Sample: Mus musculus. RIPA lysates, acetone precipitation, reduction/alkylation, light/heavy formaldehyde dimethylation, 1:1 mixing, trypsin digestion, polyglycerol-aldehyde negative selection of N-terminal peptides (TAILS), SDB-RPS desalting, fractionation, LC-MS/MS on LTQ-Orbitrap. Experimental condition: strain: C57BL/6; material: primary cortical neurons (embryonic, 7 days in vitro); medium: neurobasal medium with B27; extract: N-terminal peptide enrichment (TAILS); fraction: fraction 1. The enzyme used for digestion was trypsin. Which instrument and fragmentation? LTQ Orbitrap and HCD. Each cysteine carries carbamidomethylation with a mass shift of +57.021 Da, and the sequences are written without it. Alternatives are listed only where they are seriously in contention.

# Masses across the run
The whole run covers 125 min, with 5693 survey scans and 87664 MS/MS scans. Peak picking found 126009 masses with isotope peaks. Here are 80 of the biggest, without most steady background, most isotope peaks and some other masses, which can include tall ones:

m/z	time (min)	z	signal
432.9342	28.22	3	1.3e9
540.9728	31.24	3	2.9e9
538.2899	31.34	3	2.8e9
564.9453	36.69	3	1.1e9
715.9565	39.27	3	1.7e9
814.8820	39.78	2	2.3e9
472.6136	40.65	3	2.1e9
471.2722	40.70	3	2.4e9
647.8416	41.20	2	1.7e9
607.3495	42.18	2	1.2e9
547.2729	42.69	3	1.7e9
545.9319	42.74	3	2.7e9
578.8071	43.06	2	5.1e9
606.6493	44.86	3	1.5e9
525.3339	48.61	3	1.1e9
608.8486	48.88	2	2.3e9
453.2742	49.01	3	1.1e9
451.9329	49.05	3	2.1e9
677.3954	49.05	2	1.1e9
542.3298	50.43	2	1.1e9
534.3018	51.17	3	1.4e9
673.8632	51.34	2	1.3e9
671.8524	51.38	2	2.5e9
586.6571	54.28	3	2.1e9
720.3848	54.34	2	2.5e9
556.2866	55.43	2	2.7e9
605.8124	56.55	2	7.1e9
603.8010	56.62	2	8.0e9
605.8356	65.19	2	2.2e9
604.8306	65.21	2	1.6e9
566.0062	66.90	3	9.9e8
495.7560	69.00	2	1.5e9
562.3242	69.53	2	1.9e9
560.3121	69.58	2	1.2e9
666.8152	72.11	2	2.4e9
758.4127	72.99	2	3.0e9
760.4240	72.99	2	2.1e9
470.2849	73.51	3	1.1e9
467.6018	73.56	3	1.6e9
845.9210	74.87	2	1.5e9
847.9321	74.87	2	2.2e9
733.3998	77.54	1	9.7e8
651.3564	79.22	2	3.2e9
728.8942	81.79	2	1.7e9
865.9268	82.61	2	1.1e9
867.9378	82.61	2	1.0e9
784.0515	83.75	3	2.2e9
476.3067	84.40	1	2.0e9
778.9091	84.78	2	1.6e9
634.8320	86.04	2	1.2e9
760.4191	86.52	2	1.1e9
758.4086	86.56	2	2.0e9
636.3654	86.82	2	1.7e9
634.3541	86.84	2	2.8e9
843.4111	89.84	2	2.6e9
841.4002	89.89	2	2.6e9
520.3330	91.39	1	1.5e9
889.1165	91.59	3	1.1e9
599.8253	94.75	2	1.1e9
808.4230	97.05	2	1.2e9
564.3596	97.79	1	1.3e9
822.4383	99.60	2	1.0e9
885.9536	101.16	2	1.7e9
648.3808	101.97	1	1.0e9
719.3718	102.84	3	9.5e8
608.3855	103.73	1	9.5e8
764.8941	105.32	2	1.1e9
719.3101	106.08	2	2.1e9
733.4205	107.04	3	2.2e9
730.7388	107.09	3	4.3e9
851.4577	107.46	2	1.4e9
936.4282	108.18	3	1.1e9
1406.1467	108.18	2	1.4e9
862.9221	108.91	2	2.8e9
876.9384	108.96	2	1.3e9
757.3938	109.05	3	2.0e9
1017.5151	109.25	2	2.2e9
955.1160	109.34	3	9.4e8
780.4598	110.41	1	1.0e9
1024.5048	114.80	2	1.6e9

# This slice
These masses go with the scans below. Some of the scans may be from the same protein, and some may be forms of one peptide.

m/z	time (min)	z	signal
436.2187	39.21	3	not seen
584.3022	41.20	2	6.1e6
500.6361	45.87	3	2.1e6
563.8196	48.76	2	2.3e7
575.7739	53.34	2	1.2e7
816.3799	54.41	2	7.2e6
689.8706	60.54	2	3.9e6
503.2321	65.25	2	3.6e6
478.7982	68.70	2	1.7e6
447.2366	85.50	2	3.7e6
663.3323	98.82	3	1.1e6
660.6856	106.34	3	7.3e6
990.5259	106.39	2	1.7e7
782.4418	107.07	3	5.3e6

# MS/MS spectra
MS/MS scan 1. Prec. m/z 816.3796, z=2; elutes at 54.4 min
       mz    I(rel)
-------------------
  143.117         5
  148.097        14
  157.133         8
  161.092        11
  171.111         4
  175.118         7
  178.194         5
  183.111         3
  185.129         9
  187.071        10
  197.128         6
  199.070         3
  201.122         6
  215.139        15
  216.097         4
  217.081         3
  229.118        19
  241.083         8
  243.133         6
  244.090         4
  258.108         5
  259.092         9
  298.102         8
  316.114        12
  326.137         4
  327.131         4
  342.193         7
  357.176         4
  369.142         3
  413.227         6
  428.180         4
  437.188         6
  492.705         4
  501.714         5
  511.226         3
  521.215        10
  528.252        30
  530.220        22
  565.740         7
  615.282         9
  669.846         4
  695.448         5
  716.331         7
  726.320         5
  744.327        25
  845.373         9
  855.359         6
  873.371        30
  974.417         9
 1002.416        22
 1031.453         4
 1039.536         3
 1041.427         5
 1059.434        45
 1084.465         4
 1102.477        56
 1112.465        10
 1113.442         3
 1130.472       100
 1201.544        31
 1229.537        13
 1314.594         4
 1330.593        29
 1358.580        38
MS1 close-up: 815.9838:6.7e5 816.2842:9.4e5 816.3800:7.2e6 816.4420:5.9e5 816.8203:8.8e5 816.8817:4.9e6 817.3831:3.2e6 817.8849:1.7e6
Match: ANRADSEEEGAVELAA, probability 0.99
Assigned peaks: 143.117 = int(AV-28); 157.133 = int(LA-28); 161.092 = y2; 171.111 = int(AV); 185.129 = int(LA); 187.071 = int(AD); 199.070 = int(SE-18); 201.122 = int(VE-28); 215.139 = int(EL-28); 217.081 = int(SE); 229.118 = int(VE); 241.083 = int(EE-18); 243.133 = int(EL); 258.108 = int(EGA); 259.092 = int(EE); 298.102 = int(EEG-18); 316.114 = int(EEG); 342.193 = b3; 357.176 = int(EGAV); 413.227 = b4; 428.180 = b8-18(2+); 437.188 = b8(2+); 492.705 = b9-18(2+); 501.714 = b9(2+); 511.226 = b5-17; 521.215 = b10-18(2+); 528.252 = b5; 530.220 = b10(2+); 565.740 = b11(2+); 615.282 = b6; 716.331 = a7; 726.320 = b7-18; 744.327 = b7; 845.373 = a8; 855.359 = b8-18; 873.371 = b8; 974.417 = a9; 1002.416 = b9; 1041.427 = b10-18; 1059.434 = b10; 1102.477 = a11; 1112.465 = b11-18; 1113.442 = b11-17; 1130.472 = b11; 1201.544 = a12; 1229.537 = b12; 1330.593 = a13; 1358.580 = b13

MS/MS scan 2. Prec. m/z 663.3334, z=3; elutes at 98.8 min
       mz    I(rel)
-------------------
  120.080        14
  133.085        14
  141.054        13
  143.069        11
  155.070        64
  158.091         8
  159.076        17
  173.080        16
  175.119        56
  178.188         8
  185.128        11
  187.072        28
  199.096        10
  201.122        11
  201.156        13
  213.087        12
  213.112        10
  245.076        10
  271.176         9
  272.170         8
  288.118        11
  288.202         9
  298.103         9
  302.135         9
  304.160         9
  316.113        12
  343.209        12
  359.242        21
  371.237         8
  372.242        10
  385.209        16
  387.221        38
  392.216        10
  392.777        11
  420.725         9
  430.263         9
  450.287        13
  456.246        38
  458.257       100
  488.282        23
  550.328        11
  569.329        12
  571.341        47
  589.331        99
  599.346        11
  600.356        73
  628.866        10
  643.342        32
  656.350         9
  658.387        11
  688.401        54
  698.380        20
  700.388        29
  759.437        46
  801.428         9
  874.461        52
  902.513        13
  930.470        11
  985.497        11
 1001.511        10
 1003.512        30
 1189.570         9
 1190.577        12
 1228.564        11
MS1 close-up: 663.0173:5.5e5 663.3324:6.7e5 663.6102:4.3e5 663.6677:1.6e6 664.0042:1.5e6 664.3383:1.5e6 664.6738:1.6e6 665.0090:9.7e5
Match: (me2)-AVADALETGEEDAVTEALR, probability 0.90
Assigned peaks: 158.091 = y1-17; 175.119 = y1; 271.176 = y2-17; 288.118 = int(ETG); 288.202 = y2; 298.103 = int(GEE-18); 302.135 = int(TEA); 316.113 = int(GEE); 359.242 = y3; 385.209 = b4; 456.246 = b5; 488.282 = y4; 569.329 = b6; 589.331 = y5; 688.401 = y6; 698.380 = b7; 759.437 = y7; 874.461 = y8; 985.497 = b10; 1003.512 = y9; 1189.570 = y11; 1190.577 = y11 isotope

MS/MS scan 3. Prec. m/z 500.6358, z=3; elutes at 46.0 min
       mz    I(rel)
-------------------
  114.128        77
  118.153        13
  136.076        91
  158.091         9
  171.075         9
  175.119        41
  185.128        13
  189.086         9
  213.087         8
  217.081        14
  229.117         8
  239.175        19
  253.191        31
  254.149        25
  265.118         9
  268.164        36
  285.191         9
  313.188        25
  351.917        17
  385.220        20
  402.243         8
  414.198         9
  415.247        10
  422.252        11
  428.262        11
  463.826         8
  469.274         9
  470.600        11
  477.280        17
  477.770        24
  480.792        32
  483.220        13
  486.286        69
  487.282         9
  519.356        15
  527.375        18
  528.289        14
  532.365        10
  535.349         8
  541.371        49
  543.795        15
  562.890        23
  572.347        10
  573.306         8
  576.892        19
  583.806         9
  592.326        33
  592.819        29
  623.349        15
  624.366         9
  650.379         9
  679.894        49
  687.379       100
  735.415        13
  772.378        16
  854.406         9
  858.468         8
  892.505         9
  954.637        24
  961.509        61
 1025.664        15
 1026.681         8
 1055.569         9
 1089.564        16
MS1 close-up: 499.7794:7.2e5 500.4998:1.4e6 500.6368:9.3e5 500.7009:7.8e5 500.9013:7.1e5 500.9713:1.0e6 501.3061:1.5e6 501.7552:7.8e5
Match: (me2)-IIK(me2)QPEYAVVQR, probability 0.90
Assigned peaks: 114.128 = a1; 136.076 = immonium Y; 158.091 = y1-17; 175.119 = y1; 385.220 = y3-17; 402.243 = y3; 572.347 = y5; 623.349 = y10(2+); 679.894 = y11(2+); 735.415 = y6; 961.509 = y8; 1089.564 = y9

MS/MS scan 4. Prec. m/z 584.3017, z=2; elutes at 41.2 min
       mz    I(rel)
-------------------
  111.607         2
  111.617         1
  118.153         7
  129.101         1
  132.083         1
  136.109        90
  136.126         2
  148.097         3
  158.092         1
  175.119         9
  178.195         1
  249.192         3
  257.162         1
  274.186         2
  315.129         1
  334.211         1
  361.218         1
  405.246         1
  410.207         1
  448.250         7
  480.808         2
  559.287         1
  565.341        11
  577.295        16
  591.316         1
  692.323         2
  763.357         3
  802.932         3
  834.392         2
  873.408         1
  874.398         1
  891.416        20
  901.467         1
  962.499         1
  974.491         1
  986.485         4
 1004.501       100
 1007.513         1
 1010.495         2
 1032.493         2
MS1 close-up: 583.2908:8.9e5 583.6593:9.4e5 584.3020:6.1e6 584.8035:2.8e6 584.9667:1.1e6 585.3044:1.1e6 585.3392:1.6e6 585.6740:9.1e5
Match: (me2+4)-MLGAADESSVR, probability 0.90
Assigned peaks: 136.109 = a1; 158.092 = y1-17; 175.119 = y1; 249.192 = a2; 257.162 = y2-17; 274.186 = y2; 315.129 = int(GAAD); 334.211 = b3; 361.218 = y3; 405.246 = b4; 448.250 = y4; 559.287 = y5-18; 577.295 = y5; 591.316 = b6; 692.323 = y6; 763.357 = y7; 834.392 = y8; 873.408 = y9-18; 874.398 = y9-17; 891.416 = y9; 986.485 = y10-18; 1004.501 = y10

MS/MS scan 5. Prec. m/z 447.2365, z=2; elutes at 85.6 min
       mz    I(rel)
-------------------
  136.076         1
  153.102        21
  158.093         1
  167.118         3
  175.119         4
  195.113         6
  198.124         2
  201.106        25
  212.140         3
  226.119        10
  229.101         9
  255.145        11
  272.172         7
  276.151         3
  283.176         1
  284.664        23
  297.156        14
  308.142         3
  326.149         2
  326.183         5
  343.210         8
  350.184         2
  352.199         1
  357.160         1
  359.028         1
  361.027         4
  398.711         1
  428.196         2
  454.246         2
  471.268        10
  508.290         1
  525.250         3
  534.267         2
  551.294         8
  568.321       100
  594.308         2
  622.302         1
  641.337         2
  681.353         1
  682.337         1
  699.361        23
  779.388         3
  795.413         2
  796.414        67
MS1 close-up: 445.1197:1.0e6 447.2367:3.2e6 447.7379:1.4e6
Match: PPMPQAPR, probability 0.99
Assigned peaks: 158.093 = y1-17; 167.118 = a2; 175.119 = y1; 195.113 = b2; 198.124 = int(PQ-28); 201.106 = int(PM-28); 226.119 = int(PQ); 229.101 = int(PM); 255.145 = y2-17; 272.172 = y2; 276.151 = y5-17(2+); 284.664 = y5(2+); 297.156 = int(PQA); 308.142 = b3-18; 326.183 = y3-17; 343.210 = y3; 350.184 = y6(2+); 357.160 = int(MPQ); 398.711 = y7(2+); 428.196 = int(MPQA); 454.246 = y4-17; 471.268 = y4; 525.250 = int(PMPQA); 551.294 = y5-17; 568.321 = y5; 594.308 = a6; 622.302 = b6; 682.337 = y6-17; 699.361 = y6; 779.388 = y7-17; 796.414 = y7

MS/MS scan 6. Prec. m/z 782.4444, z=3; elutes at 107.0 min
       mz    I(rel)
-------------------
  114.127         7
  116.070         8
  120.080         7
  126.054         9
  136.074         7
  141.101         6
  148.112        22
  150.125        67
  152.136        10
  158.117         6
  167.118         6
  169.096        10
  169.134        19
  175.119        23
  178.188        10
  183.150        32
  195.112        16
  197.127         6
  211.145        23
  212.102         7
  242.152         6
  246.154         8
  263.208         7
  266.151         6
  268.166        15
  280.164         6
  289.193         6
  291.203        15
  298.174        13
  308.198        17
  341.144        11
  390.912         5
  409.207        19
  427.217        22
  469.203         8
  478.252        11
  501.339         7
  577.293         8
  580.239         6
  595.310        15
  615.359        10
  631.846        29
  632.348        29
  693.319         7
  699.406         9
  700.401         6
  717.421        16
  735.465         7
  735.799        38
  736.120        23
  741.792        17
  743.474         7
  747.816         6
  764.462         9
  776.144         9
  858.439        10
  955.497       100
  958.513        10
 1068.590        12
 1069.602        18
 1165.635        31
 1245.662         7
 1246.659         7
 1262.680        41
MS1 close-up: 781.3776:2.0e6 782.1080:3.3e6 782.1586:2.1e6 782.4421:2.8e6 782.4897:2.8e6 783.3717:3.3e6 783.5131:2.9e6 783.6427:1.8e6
Match: (me2+4)-FIPLSEPAPVPPIPNEQQLAR, probability 0.40 or another sequence or form, probability 0.60
Assigned peaks: 120.080 = immonium F; 152.136 = a1; 175.119 = y1; 246.154 = y2; 266.151 = int(PAP); 268.166 = int(APV); 280.164 = int(PLS-18); 298.174 = int(PLS); 308.198 = int(PPI); 341.144 = int(PNE); 427.217 = int(PLSE); 469.203 = int(PNEQ); 478.252 = y8(2+); 595.310 = int(PLSEPA); 615.359 = y5; 631.846 = y11(2+); 632.348 = y11(2+) isotope; 858.439 = y7; 955.497 = y8; 1068.590 = y9; 1165.635 = y10; 1245.662 = y11-17; 1246.659 = y11-17 isotope; 1262.680 = y11

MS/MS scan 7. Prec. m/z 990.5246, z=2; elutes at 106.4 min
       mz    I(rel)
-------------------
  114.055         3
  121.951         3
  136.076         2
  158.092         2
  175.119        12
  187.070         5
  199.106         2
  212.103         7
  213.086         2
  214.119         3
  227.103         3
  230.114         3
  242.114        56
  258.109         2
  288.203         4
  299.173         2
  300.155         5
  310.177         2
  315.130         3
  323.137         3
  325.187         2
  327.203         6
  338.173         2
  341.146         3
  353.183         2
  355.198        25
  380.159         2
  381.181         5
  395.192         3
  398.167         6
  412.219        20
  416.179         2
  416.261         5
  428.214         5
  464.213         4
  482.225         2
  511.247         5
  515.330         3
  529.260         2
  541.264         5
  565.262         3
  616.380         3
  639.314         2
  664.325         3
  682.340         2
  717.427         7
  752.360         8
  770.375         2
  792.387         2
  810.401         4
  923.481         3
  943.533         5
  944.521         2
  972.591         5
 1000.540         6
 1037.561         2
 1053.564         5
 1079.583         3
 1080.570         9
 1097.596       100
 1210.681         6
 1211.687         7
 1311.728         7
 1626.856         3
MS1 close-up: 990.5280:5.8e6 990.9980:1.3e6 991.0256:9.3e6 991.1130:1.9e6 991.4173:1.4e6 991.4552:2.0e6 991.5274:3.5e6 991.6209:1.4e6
Match: (ac)-AQLGEQTLPGPETTVQIR, probability 0.99
Assigned peaks: 114.055 = b1; 158.092 = y1-17; 175.119 = y1; 187.070 = int(GE); 199.106 = int(PE-28); 212.103 = int(QT-18); 214.119 = a2; 227.103 = int(PE); 230.114 = int(QT); 242.114 = b2; 258.109 = int(EQ); 288.203 = y2; 299.173 = int(QLG); 300.155 = int(LGE); 315.130 = int(GEQ); 327.203 = a3; 338.173 = b3-17; 355.198 = b3; 395.192 = b4-17; 412.219 = b4; 416.179 = int(GEQT); 416.261 = y3; 428.214 = int(QLGE); 482.225 = int(PGPET); 515.330 = y4; 541.264 = b5; 616.380 = y5; 717.427 = y6; 752.360 = b7-18; 770.375 = b7; 1000.540 = y9; 1079.583 = y10-18; 1080.570 = y10-17; 1097.596 = y10; 1210.681 = y11; 1211.687 = y11 isotope; 1311.728 = y12

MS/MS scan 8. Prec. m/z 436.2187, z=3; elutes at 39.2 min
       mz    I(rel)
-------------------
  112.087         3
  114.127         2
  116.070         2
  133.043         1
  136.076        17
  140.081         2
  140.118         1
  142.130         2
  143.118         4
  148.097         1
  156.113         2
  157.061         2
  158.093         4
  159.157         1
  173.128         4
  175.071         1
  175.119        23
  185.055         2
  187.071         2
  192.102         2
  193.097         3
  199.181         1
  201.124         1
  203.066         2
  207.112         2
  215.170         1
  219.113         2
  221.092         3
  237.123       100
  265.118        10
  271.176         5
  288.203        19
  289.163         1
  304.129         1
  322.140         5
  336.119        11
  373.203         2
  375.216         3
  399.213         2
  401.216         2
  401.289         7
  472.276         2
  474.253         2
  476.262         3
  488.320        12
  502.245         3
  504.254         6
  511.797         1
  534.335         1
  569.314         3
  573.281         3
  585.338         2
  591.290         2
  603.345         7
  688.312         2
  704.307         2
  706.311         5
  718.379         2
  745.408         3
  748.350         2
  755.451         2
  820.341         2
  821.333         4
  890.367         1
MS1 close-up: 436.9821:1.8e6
Match: (me2)-RMGESDDSILR, probability 0.90
Assigned peaks: 112.087 = immonium R-17; 158.093 = y1-17; 175.119 = y1; 271.176 = y2-17; 288.203 = y2; 373.203 = b3; 401.289 = y3; 474.253 = a4; 488.320 = y4; 502.245 = b4; 585.338 = y5-18; 603.345 = y5; 704.307 = b6; 718.379 = y6

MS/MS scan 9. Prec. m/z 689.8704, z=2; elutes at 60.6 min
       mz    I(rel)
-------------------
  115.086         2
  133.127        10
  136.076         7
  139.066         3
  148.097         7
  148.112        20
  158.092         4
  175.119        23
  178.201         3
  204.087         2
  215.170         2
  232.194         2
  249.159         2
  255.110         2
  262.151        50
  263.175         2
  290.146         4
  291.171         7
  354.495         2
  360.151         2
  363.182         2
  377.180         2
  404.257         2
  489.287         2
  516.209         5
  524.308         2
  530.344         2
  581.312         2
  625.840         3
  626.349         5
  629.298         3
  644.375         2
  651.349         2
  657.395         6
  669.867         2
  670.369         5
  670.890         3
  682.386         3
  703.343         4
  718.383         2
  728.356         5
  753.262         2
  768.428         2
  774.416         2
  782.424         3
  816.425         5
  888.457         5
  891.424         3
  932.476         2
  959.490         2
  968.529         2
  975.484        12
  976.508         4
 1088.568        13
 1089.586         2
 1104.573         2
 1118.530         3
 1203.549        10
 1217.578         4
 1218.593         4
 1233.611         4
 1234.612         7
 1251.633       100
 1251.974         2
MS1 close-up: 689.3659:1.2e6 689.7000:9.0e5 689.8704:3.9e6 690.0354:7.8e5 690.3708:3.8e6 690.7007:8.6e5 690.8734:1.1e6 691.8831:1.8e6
Match: (me2)-VYISNGQVLDSR, probability 0.90
Assigned peaks: 136.076 = immonium Y; 158.092 = y1-17; 175.119 = y1; 262.151 = y2; 263.175 = a2; 291.171 = b2; 360.151 = y3-17; 377.180 = y3; 404.257 = b3; 774.416 = y7; 888.457 = y8; 975.484 = y9; 1088.568 = y10; 1233.611 = y11-18; 1234.612 = y11-17; 1251.633 = y11

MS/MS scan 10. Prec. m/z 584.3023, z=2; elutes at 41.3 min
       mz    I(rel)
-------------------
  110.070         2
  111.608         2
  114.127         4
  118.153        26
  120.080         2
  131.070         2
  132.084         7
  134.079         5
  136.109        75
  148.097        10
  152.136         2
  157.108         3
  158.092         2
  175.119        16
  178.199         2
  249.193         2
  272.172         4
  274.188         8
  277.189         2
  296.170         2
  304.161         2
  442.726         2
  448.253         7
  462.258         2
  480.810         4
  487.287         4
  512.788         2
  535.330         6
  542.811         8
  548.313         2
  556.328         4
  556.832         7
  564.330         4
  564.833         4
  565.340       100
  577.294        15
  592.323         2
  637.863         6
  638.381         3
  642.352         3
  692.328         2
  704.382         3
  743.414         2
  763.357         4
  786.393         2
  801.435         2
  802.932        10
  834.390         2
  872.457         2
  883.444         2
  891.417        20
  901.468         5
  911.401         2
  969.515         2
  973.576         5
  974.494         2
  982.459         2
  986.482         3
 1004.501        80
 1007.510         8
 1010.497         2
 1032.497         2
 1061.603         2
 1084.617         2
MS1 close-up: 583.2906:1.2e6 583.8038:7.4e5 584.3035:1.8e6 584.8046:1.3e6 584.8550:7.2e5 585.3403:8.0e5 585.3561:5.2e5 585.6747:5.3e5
The same precursor as scan 4 and at about the same time. Shared peaks include that scan's y2, y4, y5, y6, y7, y8, y9 and y10.
Match: (me2+4)-MLGAADESSVR, probability 0.90
Assigned peaks: 136.109 = a1; 157.108 = y1-18; 158.092 = y1-17; 175.119 = y1; 249.193 = a2; 274.188 = y2; 277.189 = b2; 448.253 = y4; 577.294 = y5; 692.328 = y6; 763.357 = y7; 834.390 = y8; 891.417 = y9; 986.482 = y10-18; 1004.501 = y10

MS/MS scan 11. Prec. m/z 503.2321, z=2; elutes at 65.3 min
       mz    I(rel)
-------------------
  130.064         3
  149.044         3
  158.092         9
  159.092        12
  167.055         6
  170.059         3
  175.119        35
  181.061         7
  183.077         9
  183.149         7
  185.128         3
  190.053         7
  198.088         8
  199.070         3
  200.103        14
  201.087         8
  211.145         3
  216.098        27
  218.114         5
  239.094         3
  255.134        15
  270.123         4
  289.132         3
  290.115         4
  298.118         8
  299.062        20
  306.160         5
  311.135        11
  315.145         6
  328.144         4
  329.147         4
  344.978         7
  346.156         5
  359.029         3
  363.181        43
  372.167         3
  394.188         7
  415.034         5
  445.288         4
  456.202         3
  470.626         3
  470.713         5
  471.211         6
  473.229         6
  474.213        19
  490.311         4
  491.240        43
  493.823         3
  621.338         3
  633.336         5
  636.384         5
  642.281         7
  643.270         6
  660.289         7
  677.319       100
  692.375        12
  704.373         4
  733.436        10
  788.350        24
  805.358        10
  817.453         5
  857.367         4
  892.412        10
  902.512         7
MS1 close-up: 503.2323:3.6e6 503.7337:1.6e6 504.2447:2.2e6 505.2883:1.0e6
Match: (ac)-ASQWQGMR, probability 0.99
Assigned peaks: 158.092 = y1-17; 159.092 = immonium W; 175.119 = y1; 183.077 = b2-18; 198.088 = int(SQ-18); 201.087 = b2; 216.098 = int(SQ); 289.132 = y2-17; 306.160 = y2; 311.135 = b3-18; 315.145 = int(QW); 329.147 = b3; 346.156 = y3-17; 363.181 = y3; 372.167 = int(WQG); 473.229 = y4-18; 474.213 = y4-17; 491.240 = y4; 660.289 = y5-17; 677.319 = y5; 788.350 = y6-17; 892.412 = y7

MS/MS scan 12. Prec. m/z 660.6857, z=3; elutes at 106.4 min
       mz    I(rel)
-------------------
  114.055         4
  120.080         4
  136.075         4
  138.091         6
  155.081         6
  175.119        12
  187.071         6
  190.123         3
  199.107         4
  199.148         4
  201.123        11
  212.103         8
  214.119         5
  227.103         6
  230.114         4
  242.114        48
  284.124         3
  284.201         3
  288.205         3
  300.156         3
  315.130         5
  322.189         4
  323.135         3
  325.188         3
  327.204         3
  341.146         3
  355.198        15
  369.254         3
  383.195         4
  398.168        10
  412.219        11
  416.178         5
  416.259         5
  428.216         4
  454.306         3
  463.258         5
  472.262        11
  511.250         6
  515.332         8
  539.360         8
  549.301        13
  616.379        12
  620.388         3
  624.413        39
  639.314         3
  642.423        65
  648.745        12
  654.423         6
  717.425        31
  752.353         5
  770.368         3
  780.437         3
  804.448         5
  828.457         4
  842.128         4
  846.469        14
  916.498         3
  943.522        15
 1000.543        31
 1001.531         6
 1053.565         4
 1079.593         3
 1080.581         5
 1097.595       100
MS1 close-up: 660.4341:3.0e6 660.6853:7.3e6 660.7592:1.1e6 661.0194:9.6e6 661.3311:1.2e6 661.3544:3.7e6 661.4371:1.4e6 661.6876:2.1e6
Same neutral mass as scan 7, at another charge and at about the same time. Recurring here: that scan's y1, y2, y3, y4, y5, y6, y9 and y10.
Match: (ac)-AQLGEQTLPGPETTVQIR, probability 0.99
Assigned peaks: 114.055 = b1; 155.081 = int(PG); 175.119 = y1; 187.071 = int(GE); 199.107 = int(PE-28); 201.123 = int(TV); 212.103 = int(QT-18); 214.119 = a2; 227.103 = int(PE); 230.114 = int(QT); 242.114 = b2; 284.124 = int(GPE); 288.205 = y2; 300.156 = int(LGE); 315.130 = int(GEQ); 327.204 = a3; 355.198 = b3; 412.219 = b4; 416.178 = int(GEQT); 416.259 = y3; 428.216 = int(QLGE); 463.258 = y8-18(2+); 472.262 = y8(2+); 515.332 = y4; 549.301 = y10(2+); 616.379 = y5; 717.425 = y6; 752.353 = b7-18; 770.368 = b7; 828.457 = y7-18; 846.469 = y7; 943.522 = y8; 1000.543 = y9; 1079.593 = y10-18; 1097.595 = y10

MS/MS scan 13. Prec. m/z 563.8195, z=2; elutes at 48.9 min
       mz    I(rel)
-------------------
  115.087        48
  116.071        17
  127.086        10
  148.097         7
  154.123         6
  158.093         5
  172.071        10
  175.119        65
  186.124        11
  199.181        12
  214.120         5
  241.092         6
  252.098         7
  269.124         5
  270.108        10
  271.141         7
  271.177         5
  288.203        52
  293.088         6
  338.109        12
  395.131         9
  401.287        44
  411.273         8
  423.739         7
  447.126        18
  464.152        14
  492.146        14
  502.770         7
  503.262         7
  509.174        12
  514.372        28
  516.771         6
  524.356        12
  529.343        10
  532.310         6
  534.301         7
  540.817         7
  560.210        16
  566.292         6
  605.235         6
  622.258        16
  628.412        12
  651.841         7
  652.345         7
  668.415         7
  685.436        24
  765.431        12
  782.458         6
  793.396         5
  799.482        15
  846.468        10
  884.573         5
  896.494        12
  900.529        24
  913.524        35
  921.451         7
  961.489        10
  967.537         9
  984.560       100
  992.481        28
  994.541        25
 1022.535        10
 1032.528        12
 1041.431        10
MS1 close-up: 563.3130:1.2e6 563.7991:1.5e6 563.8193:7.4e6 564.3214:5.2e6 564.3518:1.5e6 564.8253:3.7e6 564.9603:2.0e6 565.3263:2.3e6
Match: (me2)-NANNGNLLLR, probability 0.90
Assigned peaks: 115.087 = a1; 158.093 = y1-17; 172.071 = int(NG); 175.119 = y1; 186.124 = a2; 214.120 = b2; 271.177 = y2-17; 288.203 = y2; 401.287 = y3; 514.372 = y4; 628.412 = y5; 668.415 = y6-17; 685.436 = y6; 782.458 = y7-17; 799.482 = y7; 896.494 = y8-17; 913.524 = y8; 967.537 = y9-17; 984.560 = y9

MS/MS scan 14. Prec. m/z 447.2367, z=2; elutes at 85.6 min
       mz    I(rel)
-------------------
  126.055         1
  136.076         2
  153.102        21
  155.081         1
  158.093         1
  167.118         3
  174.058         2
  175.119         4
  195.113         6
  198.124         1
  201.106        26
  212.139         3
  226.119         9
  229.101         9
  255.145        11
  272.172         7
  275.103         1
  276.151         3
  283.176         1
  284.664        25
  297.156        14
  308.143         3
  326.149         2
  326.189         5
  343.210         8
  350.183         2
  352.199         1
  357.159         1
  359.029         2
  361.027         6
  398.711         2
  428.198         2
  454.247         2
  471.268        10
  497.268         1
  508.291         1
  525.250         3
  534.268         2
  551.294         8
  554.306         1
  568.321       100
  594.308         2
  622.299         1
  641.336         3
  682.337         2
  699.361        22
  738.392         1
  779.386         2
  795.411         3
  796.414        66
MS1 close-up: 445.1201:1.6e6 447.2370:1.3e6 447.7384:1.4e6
The same precursor as scan 5 and at about the same time. Shared peaks include that scan's y3, y4, y5, y5(2+), y6, y6(2+), y7 and y7(2+).
Match: PPMPQAPR, probability 0.99
Assigned peaks: 158.093 = y1-17; 167.118 = a2; 175.119 = y1; 195.113 = b2; 198.124 = int(PQ-28); 201.106 = int(PM-28); 226.119 = int(PQ); 229.101 = int(PM); 255.145 = y2-17; 272.172 = y2; 276.151 = y5-17(2+); 284.664 = y5(2+); 297.156 = int(PQA); 308.143 = b3-18; 343.210 = y3; 350.183 = y6(2+); 357.159 = int(MPQ); 398.711 = y7(2+); 428.198 = int(MPQA); 471.268 = y4; 525.250 = int(PMPQA); 551.294 = y5-17; 568.321 = y5; 594.308 = a6; 622.299 = b6; 682.337 = y6-17; 699.361 = y6; 779.386 = y7-17; 796.414 = y7

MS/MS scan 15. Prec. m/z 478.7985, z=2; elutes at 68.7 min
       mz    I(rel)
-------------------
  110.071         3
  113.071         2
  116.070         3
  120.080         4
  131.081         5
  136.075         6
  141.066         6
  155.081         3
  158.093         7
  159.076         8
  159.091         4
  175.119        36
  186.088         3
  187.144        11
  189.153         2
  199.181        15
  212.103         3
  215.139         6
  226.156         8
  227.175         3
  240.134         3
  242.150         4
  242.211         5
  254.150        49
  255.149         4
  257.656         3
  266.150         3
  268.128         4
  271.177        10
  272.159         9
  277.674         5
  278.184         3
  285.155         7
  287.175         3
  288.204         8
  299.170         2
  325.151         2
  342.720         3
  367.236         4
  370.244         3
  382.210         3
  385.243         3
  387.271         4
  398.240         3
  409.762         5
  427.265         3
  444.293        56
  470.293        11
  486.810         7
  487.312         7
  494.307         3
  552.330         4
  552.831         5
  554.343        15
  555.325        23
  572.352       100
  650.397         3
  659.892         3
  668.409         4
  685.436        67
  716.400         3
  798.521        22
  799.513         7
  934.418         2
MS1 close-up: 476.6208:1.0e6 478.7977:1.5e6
Match: GTLIQGVLR, probability 0.99
Assigned peaks: 131.081 = a2; 141.066 = b2-18; 158.093 = y1-17; 159.076 = b2; 175.119 = y1; 186.088 = int(QG); 187.144 = int(TL-28); 199.181 = int(LI-28); 215.139 = int(TL); 227.175 = int(LI); 242.150 = int(IQ); 254.150 = b3-18; 271.177 = y2-17; 272.159 = b3; 285.155 = int(QGV); 288.204 = y2; 299.170 = int(IQG); 367.236 = b4-18; 370.244 = y3-17; 385.243 = b4; 387.271 = y3; 398.240 = int(IQGV); 427.265 = y4-17; 444.293 = y4; 555.325 = y5-17; 572.352 = y5; 668.409 = y6-17; 685.436 = y6; 798.521 = y7

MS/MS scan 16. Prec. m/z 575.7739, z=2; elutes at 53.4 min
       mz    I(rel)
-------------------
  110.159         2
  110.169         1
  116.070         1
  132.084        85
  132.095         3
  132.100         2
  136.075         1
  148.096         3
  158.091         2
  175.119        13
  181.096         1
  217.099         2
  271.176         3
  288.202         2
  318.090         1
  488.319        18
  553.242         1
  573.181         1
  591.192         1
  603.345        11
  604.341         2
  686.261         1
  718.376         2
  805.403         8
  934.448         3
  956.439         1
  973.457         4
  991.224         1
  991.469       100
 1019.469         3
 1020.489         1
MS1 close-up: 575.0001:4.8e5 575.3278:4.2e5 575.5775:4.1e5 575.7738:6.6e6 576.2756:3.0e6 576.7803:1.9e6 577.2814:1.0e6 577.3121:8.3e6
Compared with scan 8, the neutral mass is about 156.10 Da lighter. Recurring here: that scan's y1, y2, y4, y5 and y6. Moved by the same mass: that scan's b3 to 217.099 (b2 here).
Match: (me2)-MGESDDSILR, probability 0.90
Assigned peaks: 132.084 = a1; 158.091 = y1-17; 175.119 = y1; 217.099 = b2; 271.176 = y2-17; 288.202 = y2; 318.090 = int(SDD); 488.319 = y4; 603.345 = y5; 718.376 = y6; 805.403 = y7; 934.448 = y8; 973.457 = y9-18; 991.469 = y9

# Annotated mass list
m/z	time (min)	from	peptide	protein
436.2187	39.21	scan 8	(me2)-RMGESDDSILR	Rps21
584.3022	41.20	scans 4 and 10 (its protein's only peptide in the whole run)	(me2+4)-MLGAADESSVR	Kif21a (rests on one peptide)
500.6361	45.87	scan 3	(me2)-IIK(me2)QPEYAVVQR	Nrcam
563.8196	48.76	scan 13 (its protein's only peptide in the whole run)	(me2)-NANNGNLLLR	Ssb (rests on one peptide)
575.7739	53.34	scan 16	(me2)-MGESDDSILR	Rps21
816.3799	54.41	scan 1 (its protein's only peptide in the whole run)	ANRADSEEEGAVELAA	Dync1i1 (rests on one peptide)
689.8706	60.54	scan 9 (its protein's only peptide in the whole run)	(me2)-VYISNGQVLDSR	Selenok (rests on one peptide)
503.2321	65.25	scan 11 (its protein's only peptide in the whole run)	(ac)-ASQWQGMR	Pimreg (rests on one peptide)
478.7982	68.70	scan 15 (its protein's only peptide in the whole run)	GTLIQGVLR	Dis3l2 (rests on one peptide)
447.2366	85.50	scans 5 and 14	PPMPQAPR	Snrpa
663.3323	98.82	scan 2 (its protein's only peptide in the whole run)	(me2)-AVADALETGEEDAVTEALR	Ric8a (rests on one peptide)
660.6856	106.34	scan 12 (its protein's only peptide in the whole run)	(ac)-AQLGEQTLPGPETTVQIR	Larp6 (rests on one peptide)
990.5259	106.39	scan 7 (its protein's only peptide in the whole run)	(ac)-AQLGEQTLPGPETTVQIR	Larp6 (rests on one peptide)
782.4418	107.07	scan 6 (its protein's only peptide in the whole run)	(me2+4)-FIPLSEPAPVPPIPNEQQLAR (only a guess)	Cops8, if the peptide is right (rests on one peptide)

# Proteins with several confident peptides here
- Scans 8 and 16: 2 peptides of Small ribosomal subunit protein eS21 (Rps21, Q9CQR2). These scans cover residues 61-71 of its 83 residues.